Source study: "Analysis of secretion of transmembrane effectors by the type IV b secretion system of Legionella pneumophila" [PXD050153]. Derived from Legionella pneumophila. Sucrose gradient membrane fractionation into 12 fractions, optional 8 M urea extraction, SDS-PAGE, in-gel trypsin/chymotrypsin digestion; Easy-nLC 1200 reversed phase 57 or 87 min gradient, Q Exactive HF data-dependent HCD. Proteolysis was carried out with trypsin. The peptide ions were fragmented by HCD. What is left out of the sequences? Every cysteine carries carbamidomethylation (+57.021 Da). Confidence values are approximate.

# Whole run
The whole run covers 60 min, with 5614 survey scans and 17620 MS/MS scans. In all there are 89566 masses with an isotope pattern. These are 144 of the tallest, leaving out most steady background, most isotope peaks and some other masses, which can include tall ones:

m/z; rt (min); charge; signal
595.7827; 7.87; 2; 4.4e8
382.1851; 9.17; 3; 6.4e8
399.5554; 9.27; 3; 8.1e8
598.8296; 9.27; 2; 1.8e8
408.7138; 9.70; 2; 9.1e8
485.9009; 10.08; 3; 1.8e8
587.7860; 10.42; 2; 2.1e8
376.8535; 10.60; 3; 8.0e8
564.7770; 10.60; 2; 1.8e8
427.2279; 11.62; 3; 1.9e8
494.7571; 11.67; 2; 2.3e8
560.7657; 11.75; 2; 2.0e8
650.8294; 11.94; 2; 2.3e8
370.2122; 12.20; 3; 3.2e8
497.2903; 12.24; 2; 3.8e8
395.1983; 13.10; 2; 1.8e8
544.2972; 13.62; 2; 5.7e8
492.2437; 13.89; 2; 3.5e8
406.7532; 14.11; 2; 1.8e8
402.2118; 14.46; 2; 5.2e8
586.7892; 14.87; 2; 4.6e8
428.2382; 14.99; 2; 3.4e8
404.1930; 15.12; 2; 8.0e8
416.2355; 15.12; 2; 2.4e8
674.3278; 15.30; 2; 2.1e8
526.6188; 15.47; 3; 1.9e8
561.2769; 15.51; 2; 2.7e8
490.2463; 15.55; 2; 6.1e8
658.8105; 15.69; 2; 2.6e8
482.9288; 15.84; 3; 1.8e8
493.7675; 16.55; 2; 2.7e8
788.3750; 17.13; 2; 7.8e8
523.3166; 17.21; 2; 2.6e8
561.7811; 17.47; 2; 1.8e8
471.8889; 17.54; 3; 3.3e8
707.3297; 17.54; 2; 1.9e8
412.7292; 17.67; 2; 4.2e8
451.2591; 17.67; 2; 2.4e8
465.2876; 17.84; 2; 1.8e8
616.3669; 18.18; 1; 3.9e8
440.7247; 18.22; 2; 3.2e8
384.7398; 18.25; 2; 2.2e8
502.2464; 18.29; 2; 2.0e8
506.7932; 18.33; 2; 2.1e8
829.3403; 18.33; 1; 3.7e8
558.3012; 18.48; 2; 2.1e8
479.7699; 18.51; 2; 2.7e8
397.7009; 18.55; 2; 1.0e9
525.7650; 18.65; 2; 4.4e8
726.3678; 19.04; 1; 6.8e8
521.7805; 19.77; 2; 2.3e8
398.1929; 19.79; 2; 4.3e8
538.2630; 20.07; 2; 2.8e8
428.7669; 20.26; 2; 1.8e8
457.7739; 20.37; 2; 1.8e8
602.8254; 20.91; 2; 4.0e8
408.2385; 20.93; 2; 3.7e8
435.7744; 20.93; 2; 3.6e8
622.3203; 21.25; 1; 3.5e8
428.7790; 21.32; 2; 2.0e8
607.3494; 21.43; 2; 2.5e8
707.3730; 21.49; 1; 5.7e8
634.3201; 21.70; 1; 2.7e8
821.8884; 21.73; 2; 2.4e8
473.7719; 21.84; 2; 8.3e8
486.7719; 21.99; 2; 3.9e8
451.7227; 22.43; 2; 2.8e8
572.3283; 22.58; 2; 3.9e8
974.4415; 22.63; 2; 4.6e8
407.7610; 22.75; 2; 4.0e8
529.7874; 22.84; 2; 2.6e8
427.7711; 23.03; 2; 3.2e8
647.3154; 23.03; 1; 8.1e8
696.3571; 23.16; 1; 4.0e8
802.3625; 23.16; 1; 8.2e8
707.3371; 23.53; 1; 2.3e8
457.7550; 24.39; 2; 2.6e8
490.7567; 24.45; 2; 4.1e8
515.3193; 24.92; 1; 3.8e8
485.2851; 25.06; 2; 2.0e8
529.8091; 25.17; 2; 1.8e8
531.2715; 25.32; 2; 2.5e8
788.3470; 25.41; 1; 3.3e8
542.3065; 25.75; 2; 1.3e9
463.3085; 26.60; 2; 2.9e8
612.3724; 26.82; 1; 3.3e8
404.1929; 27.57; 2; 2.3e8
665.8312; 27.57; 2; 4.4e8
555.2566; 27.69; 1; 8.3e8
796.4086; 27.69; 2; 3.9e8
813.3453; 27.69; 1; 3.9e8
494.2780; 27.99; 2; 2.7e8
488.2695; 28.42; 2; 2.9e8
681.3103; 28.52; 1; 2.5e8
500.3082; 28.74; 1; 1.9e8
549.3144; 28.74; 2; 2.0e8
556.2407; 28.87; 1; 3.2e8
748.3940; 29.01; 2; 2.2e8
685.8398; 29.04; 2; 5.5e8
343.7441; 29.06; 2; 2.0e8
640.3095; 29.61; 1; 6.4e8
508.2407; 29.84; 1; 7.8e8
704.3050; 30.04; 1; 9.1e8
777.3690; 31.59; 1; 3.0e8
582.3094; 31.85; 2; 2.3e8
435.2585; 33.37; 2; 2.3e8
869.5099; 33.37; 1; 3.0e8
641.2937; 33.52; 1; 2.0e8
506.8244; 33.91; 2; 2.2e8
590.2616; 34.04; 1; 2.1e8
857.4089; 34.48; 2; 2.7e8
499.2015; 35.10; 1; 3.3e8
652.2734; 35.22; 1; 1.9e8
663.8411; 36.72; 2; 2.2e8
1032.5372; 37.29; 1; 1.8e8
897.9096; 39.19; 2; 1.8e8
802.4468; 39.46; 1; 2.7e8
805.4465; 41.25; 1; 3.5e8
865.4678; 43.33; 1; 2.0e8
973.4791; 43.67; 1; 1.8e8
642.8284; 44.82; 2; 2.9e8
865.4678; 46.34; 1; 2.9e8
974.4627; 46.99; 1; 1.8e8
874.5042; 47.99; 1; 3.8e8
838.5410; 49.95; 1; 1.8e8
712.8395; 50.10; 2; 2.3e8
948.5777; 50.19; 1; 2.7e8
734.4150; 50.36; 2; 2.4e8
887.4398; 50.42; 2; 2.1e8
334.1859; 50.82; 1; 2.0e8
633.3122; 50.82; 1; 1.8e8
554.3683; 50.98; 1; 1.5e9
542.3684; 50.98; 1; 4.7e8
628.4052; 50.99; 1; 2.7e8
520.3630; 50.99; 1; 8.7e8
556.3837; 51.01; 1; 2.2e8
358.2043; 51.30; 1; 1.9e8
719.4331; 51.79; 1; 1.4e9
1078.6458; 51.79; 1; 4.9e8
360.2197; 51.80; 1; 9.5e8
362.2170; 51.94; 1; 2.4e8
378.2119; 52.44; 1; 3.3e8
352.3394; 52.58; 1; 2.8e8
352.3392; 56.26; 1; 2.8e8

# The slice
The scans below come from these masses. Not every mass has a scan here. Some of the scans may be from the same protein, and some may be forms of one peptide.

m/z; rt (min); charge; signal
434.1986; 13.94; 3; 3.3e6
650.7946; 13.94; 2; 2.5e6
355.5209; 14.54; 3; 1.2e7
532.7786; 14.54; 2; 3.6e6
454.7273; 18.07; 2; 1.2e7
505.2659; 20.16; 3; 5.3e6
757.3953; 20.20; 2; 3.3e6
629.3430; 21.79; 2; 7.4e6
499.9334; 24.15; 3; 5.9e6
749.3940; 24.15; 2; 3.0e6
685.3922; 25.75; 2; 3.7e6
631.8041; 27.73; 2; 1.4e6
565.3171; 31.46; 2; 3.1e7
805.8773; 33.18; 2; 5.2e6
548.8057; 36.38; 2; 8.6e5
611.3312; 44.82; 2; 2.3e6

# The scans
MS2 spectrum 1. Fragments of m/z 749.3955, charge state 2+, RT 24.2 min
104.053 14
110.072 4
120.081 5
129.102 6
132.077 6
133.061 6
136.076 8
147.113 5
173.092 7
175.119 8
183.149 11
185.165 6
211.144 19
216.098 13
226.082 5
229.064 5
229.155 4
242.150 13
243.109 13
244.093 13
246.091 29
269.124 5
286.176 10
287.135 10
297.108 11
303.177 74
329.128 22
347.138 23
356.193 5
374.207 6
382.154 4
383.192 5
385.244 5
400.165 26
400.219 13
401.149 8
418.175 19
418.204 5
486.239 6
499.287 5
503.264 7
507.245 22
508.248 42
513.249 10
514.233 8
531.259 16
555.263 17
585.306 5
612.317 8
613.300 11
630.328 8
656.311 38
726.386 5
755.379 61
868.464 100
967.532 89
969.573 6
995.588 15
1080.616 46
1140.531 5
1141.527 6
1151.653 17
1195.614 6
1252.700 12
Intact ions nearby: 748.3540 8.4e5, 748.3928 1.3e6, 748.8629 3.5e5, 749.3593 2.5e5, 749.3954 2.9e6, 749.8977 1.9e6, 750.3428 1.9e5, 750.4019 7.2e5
Interpreted peaks: 175.119: y1+ +R | 303.177: y2+ +Q | 418.204: y3+ +D | 555.263: y4+ +H | 656.311: y5+ +T | 755.379: y6+ +V | 868.464: y7+ +I | 967.532: y8+ +V | 1080.616: y9+ +L | 1151.653: y10+ +A | 1252.700: y11+ +T | 246.091: b2+ +MN | 347.138: b3+ +T | 418.175: b4+ +A | 531.259: b5+ +L | 630.328: b6+ +V | 1195.614: b11+ | 229.064: b2-NH3+ | 329.128: b3-H2O+ | 400.165: b4-H2O+ | 401.149: b4-NH3+ | 513.249: b5-H2O+ | 514.233: b5-NH3+ | 612.317: b6-H2O+ | 613.300: b6-NH3+ | 726.386: b7-NH3+ | 503.264: a5+ | 173.092: internal TA | 216.098: internal NT | 244.093: internal DQ | 269.124: internal NTA-H2O | 286.176: internal TAL | 287.135: internal NTA | 385.244: internal TALV | 400.219: internal NTAL | 104.053: immonium M | 110.072: immonium H
Peptide: MNTALVIVTHDQR (prob. 98%)

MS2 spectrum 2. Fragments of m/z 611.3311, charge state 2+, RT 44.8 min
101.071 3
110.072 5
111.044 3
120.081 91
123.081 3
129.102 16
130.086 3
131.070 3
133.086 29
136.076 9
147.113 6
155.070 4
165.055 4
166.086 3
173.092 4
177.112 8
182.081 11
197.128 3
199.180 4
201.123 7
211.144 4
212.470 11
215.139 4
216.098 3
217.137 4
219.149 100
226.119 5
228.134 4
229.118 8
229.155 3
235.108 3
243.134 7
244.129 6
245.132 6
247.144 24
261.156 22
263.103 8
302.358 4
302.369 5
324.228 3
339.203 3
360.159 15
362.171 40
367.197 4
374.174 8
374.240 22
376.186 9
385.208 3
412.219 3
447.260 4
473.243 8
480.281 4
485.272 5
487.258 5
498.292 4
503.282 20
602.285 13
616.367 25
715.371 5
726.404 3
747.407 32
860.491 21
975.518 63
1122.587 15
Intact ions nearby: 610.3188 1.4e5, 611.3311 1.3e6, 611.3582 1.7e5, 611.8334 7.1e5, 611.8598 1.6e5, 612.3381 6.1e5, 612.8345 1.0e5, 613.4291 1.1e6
Interpreted peaks: 147.113: y1+ +K | 261.156: y2+ +N | 374.240: y3+ +L | 503.282: y4+ +E | 616.367: y5+ +L | 747.407: y6+ +M | 860.491: y7+ +L | 975.518: y8+ +D | 1122.587: y9+ +F | 247.144: b2+ +VF | 362.171: b3+ +D | 129.102: y1-H2O+ | 130.086: y1-NH3+ | 244.129: y2-NH3+ | 485.272: y4-H2O+ | 219.149: a2+ | 201.123: internal DL-CO | 215.139: internal LE-CO | 217.137: internal LM-CO | 228.134: internal LN | 229.118: internal DL | 235.108: internal FD-CO | 243.134: internal LE | 245.132: internal LM | 263.103: internal FD | 360.159: internal DLM | 374.174: internal MLE | 376.186: internal FDL | 473.243: internal DLML | 487.258: internal LMLE | 120.081: immonium F
Peptide: VFDLMLELNK (prob. 99%)

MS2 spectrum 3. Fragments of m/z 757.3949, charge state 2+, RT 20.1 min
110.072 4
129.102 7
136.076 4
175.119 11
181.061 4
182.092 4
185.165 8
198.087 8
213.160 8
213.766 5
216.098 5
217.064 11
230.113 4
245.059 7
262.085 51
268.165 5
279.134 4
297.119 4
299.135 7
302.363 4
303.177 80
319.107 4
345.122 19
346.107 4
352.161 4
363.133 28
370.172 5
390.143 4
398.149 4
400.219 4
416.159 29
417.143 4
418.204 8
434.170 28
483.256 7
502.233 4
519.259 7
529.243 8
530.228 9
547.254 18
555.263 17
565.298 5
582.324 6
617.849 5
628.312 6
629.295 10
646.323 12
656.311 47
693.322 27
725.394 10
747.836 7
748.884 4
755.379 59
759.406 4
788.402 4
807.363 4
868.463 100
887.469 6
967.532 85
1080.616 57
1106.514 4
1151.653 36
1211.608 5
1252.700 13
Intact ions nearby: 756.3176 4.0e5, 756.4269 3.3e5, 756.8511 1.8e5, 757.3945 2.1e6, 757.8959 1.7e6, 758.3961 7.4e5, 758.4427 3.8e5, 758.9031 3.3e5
Compared with scan 1, this peptide measures about 16.00 Da heavier. The peaks in common include scan 1's y4+, y5+, y6+, y7+, y8+, y9+, y10+ and y11+. Shifted by that mass: that scan's b2+ to 262.085, b3+ to 363.133, b4+ to 434.170, b5+ to 547.254, b6+ to 646.323.
Interpreted peaks: 175.119: y1+ +R | 303.177: y2+ +Q | 418.204: y3+ +D | 555.263: y4+ +H | 656.311: y5+ +T | 755.379: y6+ +V | 868.463: y7+ +I | 967.532: y8+ +V | 1080.616: y9+ +L | 1151.653: y10+ +A | 1252.700: y11+ +T | 262.085: b2+ +M(ox)N | 363.133: b3+ +T | 434.170: b4+ +A | 547.254: b5+ +L | 646.323: b6+ +V | 759.406: b7+ +I | 1211.608: b11+ | 617.849: y11-H2O++ | 198.087: b2-CH4SO+ | 245.059: b2-NH3+ | 299.135: b3-CH4SO+ | 345.122: b3-H2O+ | 346.107: b3-NH3+ | 370.172: b4-CH4SO+ | 416.159: b4-H2O+ | 417.143: b4-NH3+ | 483.256: b5-CH4SO+ | 529.243: b5-H2O+ | 530.228: b5-NH3+ | 582.324: b6-CH4SO+ | 628.312: b6-H2O+ | 629.295: b6-NH3+ | 519.259: a5+ | 725.394: p-CH4SO++ | 748.884: p-NH3++ | 185.165: internal LV-CO | 213.160: internal LV | 216.098: internal NT | 400.219: internal NTAL | 110.072: immonium H
Peptide: M(ox)NTALVIVTHDQR (prob. 99%)

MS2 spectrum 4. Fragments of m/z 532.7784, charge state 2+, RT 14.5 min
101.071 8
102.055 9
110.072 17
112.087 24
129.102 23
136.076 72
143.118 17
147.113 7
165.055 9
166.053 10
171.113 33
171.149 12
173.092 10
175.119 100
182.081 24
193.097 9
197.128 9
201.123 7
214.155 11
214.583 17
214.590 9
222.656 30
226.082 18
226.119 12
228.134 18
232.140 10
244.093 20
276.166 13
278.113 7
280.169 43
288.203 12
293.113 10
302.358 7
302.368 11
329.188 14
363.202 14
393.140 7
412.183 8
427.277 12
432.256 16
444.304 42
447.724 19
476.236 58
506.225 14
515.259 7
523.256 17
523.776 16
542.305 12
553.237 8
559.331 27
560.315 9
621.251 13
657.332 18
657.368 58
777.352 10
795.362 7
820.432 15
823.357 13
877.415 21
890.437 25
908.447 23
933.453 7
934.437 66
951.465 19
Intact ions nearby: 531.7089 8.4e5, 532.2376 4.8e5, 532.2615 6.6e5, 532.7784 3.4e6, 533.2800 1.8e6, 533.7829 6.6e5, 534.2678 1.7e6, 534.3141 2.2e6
Interpreted peaks: 175.119: y1+ +R | 444.304: y3+ +LR | 559.331: y4+ +D | 280.169: y4++ | 447.724: y7++ +GYD | 951.465: y8+ +G | 476.236: y8++ | 171.113: b2+ +IG | 228.134: b3+ +G | 506.225: b5+ +YD | 621.251: b6+ +D | 890.437: b8+ +LR | 427.277: y3-NH3+ | 542.305: y4-NH3+ | 657.332: y5-NH3+ | 877.415: y7-NH3+ | 933.453: y8-H2O+ | 934.437: y8-NH3+ | 143.118: a2+ | 523.776: p-H2O++ | 278.113: internal GGY | 393.140: internal GGYD | 112.087: immonium R-NH3 | 136.076: immonium Y
Peptide: IGGYDDLRR (prob. 98%)

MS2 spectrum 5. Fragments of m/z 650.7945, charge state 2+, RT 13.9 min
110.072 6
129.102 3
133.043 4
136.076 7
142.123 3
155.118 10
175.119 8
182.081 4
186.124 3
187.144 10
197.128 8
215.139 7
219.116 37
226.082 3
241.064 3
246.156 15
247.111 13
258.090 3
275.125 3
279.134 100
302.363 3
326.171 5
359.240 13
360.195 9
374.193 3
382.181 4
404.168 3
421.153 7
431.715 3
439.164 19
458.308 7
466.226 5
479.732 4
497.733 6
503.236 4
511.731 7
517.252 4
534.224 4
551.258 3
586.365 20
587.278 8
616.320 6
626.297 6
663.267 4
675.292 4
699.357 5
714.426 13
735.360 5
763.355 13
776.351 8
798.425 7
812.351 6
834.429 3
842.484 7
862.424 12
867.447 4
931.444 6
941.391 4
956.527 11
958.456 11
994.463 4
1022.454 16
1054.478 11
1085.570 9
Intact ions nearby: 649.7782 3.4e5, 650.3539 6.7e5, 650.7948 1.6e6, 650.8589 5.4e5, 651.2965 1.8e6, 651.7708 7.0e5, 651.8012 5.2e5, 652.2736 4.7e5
Interpreted peaks: 182.081: y1+ +Y | 279.134: y2+ +P | 439.164: y3+ +C | 675.292: y5+ +HV | 812.351: y6+ +H | 941.391: y7+ +E | 1054.478: y8+ +I | 247.111: b2+ +M(ox)V | 360.195: b3+ +I | 626.297: b5+ +EH | 763.355: b6+ +H | 382.181: b6++ | 862.424: b7+ +V | 431.715: b7++ | 1022.454: b8+ +C | 511.731: b8++ | 421.153: y3-H2O+ | 699.357: b6-CH4SO+ | 798.425: b7-CH4SO+ | 958.456: b8-CH4SO+ | 219.116: a2+ | 735.360: a6+ | 834.429: a7+ | 994.463: a8+ | 258.090: internal CP | 275.125: internal HH | 374.193: internal HHV | 404.168: internal EHH | 503.236: internal EHHV | 517.252: internal IEHH | 534.224: internal HHVC | 110.072: immonium H | 133.043: immonium C(cam) | 136.076: immonium Y
Peptide: M(ox)VIEHHVCPY (prob. 99%)

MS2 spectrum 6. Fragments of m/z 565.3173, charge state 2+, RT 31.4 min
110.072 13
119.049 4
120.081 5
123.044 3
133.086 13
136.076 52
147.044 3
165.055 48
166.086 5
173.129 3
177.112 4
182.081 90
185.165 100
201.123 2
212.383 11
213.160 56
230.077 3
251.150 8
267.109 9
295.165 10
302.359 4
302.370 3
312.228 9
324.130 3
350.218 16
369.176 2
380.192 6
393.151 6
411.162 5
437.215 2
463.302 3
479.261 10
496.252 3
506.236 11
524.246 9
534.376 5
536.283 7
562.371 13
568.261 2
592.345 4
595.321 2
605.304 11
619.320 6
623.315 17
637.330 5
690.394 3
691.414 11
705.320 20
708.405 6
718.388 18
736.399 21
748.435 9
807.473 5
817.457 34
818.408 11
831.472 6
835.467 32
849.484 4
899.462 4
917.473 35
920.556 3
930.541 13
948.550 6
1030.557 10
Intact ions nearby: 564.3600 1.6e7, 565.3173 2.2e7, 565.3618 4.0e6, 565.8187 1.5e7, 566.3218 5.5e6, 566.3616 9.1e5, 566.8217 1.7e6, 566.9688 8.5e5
Interpreted peaks: 182.081: y1+ +Y | 295.165: y2+ +L | 568.261: y5+ +EGS | 705.320: y6+ +H | 818.408: y7+ +L | 917.473: y8+ +V | 1030.557: y9+ +L | 213.160: b2+ +VL | 312.228: b3+ +V | 562.371: b5+ +LH | 691.414: b6+ +E | 748.435: b7+ +G | 835.467: b8+ +S | 948.550: b9+ +L | 899.462: y8-H2O+ | 817.457: b8-H2O+ | 930.541: b9-H2O+ | 185.165: a2+ | 534.376: a5+ | 807.473: a8+ | 920.556: a9+ | 173.129: internal SL-CO | 201.123: internal SL | 251.150: internal LH | 267.109: internal HE | 324.130: internal HEG | 350.218: internal VLH | 380.192: internal LHE | 411.162: internal HEGS | 437.215: internal LHEG | 463.302: internal LVLH | 479.261: internal VLHE | 110.072: immonium H | 136.076: immonium Y
Peptide: VLVLHEGSLY (prob. 99%)

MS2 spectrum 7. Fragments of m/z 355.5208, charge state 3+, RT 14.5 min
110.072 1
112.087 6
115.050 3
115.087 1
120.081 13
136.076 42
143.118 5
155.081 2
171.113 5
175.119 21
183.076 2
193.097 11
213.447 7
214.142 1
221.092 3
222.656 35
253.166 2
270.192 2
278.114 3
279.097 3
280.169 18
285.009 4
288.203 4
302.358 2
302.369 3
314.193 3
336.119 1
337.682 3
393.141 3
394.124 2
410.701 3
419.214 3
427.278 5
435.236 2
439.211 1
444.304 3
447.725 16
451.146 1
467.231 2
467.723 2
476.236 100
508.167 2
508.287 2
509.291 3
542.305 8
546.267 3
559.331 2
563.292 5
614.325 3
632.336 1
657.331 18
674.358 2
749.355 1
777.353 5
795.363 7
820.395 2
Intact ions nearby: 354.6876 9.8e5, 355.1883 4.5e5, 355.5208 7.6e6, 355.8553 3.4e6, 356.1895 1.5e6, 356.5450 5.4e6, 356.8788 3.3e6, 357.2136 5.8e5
The same neutral mass as scan 4, in a different charge state and at about the same time. The peaks in common include scan 4's b2+, y1+, y3+, y4+, y4++, y7++ and y8++.
Interpreted peaks: 175.119: y1+ +R | 444.304: y3+ +LR | 222.656: y3++ | 559.331: y4+ +D | 280.169: y4++ | 674.358: y5+ +D | 337.682: y5++ | 419.214: y6++ +Y | 447.725: y7++ +G | 476.236: y8++ +G | 171.113: b2+ +IG | 314.193: y2-NH3+ | 427.278: y3-NH3+ | 214.142: y3-NH3++ | 542.305: y4-NH3+ | 657.331: y5-NH3+ | 820.395: y6-NH3+ | 410.701: y6-NH3++ | 439.211: y7-NH3++ | 467.231: y8-H2O++ | 467.723: y8-NH3++ | 143.118: a2+ | 115.050: internal GG | 193.097: internal GY-CO | 221.092: internal GY | 270.192: internal LR | 278.114: internal GGY | 279.097: internal YD | 336.119: internal GYD | 393.141: internal GGYD | 394.124: internal YDD | 451.146: internal GYDD | 112.087: immonium R-NH3 | 136.076: immonium Y
Peptide: IGGYDDLRR (prob. 99%)

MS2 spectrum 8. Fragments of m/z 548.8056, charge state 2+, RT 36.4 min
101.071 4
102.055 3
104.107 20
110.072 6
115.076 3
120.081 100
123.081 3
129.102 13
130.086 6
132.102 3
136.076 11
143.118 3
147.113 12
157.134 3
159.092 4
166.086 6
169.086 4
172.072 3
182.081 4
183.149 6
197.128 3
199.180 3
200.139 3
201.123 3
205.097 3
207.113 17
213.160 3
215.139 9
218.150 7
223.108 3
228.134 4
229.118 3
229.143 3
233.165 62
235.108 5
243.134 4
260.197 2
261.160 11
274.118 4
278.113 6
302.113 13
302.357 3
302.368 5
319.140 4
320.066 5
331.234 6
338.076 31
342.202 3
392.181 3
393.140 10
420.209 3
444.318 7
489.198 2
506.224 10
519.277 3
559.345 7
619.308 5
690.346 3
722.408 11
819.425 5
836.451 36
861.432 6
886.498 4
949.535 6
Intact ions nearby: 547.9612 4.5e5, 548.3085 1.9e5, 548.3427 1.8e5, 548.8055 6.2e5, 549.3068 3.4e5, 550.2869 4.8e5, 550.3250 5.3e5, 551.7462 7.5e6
Interpreted peaks: 147.113: y1+ +K | 218.150: y2+ +A | 331.234: y3+ +L | 444.318: y4+ +L | 559.345: y5+ +D | 722.408: y6+ +Y | 836.451: y7+ +N | 949.535: y8+ +L | 261.160: b2+ +FL | 129.102: y1-H2O+ | 130.086: y1-NH3+ | 200.139: y2-H2O+ | 201.123: y2-NH3+ | 819.425: y7-NH3+ | 233.165: a2+ | 228.134: internal LN | 229.118: internal DL | 278.113: internal NY | 342.202: internal DLL | 392.181: internal YDL | 393.140: internal NYD | 506.224: internal LNYD | 120.081: immonium F | 136.076: immonium Y
Peptide: FLNYDLLAK (prob. 99%)

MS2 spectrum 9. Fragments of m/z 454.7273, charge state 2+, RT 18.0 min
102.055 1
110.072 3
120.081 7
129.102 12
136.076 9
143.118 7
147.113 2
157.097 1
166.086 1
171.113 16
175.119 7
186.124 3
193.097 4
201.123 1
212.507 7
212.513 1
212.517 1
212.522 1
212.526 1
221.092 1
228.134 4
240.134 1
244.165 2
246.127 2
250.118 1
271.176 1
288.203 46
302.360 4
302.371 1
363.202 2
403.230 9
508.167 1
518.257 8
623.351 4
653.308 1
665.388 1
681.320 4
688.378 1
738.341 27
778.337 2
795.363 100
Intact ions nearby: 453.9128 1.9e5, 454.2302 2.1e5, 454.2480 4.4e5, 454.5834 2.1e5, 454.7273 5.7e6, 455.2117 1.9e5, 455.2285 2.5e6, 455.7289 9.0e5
Against scan 7, this peptide measures about 156.10 Da lighter. The peaks in common include that scan's b2+ and y1+. Moved by the same mass: scan 7's y3+ to 288.203 (y2+ here), y4+ to 403.230 (y3+ here), y5+ to 518.257 (y4+ here).
Interpreted peaks: 175.119: y1+ +R | 288.203: y2+ +L | 403.230: y3+ +D | 518.257: y4+ +D | 681.320: y5+ +Y | 738.341: y6+ +G | 795.363: y7+ +G | 171.113: b2+ +IG | 228.134: b3+ +G | 271.176: y2-NH3+ | 778.337: y7-NH3+ | 143.118: a2+ | 193.097: internal GY-CO | 221.092: internal GY | 136.076: immonium Y
Peptide: IGGYDDLR (prob. 99%)

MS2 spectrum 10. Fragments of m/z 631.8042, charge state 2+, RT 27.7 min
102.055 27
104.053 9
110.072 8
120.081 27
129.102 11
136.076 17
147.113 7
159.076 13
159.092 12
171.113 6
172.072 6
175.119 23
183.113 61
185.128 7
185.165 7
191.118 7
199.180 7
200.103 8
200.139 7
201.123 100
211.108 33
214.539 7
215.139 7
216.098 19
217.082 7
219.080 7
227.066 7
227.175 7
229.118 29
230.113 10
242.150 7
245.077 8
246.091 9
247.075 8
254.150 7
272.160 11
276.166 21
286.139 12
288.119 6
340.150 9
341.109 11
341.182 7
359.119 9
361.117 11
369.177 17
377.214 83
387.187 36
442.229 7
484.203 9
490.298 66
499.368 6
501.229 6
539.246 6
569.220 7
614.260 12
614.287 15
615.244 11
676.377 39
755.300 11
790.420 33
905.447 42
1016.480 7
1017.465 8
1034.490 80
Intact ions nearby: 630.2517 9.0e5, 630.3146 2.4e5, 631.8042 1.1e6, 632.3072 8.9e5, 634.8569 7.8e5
Interpreted peaks: 175.119: y1+ +R | 276.166: y2+ +T | 377.214: y3+ +T | 490.298: y4+ +L | 676.377: y5+ +W | 790.420: y6+ +N | 905.447: y7+ +D | 1034.490: y8+ +E | 229.118: b2+ +EV | 1016.480: y8-H2O+ | 1017.465: y8-NH3+ | 211.108: b2-H2O+ | 340.150: b3-H2O+ | 569.220: b5-H2O+ | 755.300: b6-H2O+ | 102.055: a1+ | 201.123: a2+ | 215.139: internal LT | 217.082: internal ED-CO | 227.066: internal ED-H2O | 245.077: internal ED | 341.109: internal EDN-H2O | 359.119: internal EDN | 159.092: immonium W
Peptide: EVEDNWLTTR (prob. 99%)

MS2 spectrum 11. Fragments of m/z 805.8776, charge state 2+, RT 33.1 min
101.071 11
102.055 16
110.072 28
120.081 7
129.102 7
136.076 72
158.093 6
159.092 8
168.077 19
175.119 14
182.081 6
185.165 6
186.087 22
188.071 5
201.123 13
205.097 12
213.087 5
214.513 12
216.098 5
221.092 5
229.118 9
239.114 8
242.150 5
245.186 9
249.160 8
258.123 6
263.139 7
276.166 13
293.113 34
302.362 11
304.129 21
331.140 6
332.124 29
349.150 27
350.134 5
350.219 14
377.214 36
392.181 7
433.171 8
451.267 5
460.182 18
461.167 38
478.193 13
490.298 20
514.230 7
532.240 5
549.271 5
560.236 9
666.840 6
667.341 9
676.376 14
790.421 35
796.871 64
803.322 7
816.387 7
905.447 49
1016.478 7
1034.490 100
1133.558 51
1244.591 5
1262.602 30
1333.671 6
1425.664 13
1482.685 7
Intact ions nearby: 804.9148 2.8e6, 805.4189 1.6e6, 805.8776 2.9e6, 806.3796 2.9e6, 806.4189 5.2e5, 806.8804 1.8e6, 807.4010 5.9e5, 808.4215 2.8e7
Relative to scan 10, this peptide measures about 348.15 Da heavier. The peaks in common include scan 10's y1+, y2+, y3+, y4+, y5+, y6+, y7+ and y8+.
Interpreted peaks: 175.119: y1+ +R | 276.166: y2+ +T | 377.214: y3+ +T | 490.298: y4+ +L | 676.376: y5+ +W | 790.421: y6+ +N | 905.447: y7+ +D | 1034.490: y8+ +E | 1133.558: y9+ +V | 1262.602: y10+ +E | 1425.664: y11+ +Y | 1482.685: y12+ +G | 186.087: b2+ +QG | 349.150: b3+ +Y | 478.193: b4+ +E | 1016.478: y8-H2O+ | 1244.591: y10-H2O+ | 168.077: b2-H2O+ | 331.140: b3-H2O+ | 332.124: b3-NH3+ | 460.182: b4-H2O+ | 461.167: b4-NH3+ | 560.236: b5-NH3+ | 803.322: b7-H2O+ | 101.071: a1+ | 158.093: a2+ | 796.871: p-H2O++ | 201.123: internal EV-CO | 221.092: internal GY | 229.118: internal EV | 293.113: internal YE | 350.134: internal GYE | 392.181: internal YEV | 102.055: immonium E | 136.076: immonium Y | 159.092: immonium W
Peptide: QGYEVEDNWLTTR (prob. 99%)

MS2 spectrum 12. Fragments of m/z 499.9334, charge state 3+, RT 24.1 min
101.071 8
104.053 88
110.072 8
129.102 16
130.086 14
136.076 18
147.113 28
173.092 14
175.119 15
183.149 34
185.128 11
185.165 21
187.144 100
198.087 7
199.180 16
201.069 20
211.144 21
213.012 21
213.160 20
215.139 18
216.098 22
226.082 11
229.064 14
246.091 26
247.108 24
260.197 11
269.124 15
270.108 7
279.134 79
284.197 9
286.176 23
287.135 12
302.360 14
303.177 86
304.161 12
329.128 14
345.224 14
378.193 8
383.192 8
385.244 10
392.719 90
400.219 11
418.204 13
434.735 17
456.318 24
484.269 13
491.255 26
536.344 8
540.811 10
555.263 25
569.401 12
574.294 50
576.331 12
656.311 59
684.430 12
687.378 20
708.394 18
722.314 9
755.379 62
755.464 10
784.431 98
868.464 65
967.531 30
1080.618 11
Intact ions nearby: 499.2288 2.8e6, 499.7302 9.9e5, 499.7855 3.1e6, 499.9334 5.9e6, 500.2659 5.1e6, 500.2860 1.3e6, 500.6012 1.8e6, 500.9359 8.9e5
Same neutral mass as scan 1, in a different charge state and at about the same time. Recurring here: scan 1's y2+, y3+, y4+, y5+, y6+, y7+, y8+ and y9+.
Interpreted peaks: 175.119: y1+ +R | 303.177: y2+ +Q | 418.204: y3+ +D | 555.263: y4+ +H | 656.311: y5+ +T | 755.379: y6+ +V | 378.193: y6++ | 868.464: y7+ +I | 434.735: y7++ | 967.531: y8+ +V | 484.269: y8++ | 1080.618: y9+ +L | 540.811: y9++ | 576.331: y10++ +A | 246.091: b2+ +MN | 229.064: b2-NH3+ | 329.128: b3-H2O+ | 269.124: internal NTA-H2O | 284.197: internal ALV | 286.176: internal TAL | 287.135: internal NTA | 385.244: internal TALV | 400.219: internal NTAL | 101.071: immonium Q | 104.053: immonium M | 110.072: immonium H
Peptide: MNTALVIVTHDQR (prob. 99%)

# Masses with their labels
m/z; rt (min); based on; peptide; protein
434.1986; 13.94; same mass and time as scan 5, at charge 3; M(ox)VIEHHVCPY; Methylamine utilization protein MauE (A0AAN5Q1D6)
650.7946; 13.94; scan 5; M(ox)VIEHHVCPY; Methylamine utilization protein MauE (A0AAN5Q1D6)
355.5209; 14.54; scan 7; IGGYDDLRR; Methylamine utilization protein MauE (A0AAN5Q1D6)
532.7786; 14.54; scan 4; IGGYDDLRR; Methylamine utilization protein MauE (A0AAN5Q1D6)
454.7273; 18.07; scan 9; IGGYDDLR; Methylamine utilization protein MauE (A0AAN5Q1D6)
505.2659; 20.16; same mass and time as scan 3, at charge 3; M(ox)NTALVIVTHDQR; lolD
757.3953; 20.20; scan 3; M(ox)NTALVIVTHDQR; lolD
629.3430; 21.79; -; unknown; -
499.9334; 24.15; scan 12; MNTALVIVTHDQR; lolD
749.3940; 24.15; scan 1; MNTALVIVTHDQR; lolD
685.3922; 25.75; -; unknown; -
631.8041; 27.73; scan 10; EVEDNWLTTR; Methylamine utilization protein MauE (A0AAN5Q1D6)
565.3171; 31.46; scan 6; VLVLHEGSLY; lolD
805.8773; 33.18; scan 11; QGYEVEDNWLTTR; Methylamine utilization protein MauE (A0AAN5Q1D6)
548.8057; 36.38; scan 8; FLNYDLLAK; Methylamine utilization protein MauE (A0AAN5Q1D6)
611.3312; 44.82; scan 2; VFDLMLELNK; lolD

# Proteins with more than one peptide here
- Scans 1, 2, 3, 6 and 12: 3 peptides of Lipoprotein-releasing system ATP-binding protein LolD (lolD, Q5ZT78). These scans cover residues 184-193, 195-207 and 215-224 of its 227 residues.
- Scans 4, 5, 7, 8, 9, 10 and 11: 6 peptides of Methylamine utilization protein MauE (JBK99_11255, A0AAN5Q1D6). These scans cover residues 14-23, 34-46, 71-79 and 150-158 of its 247 residues.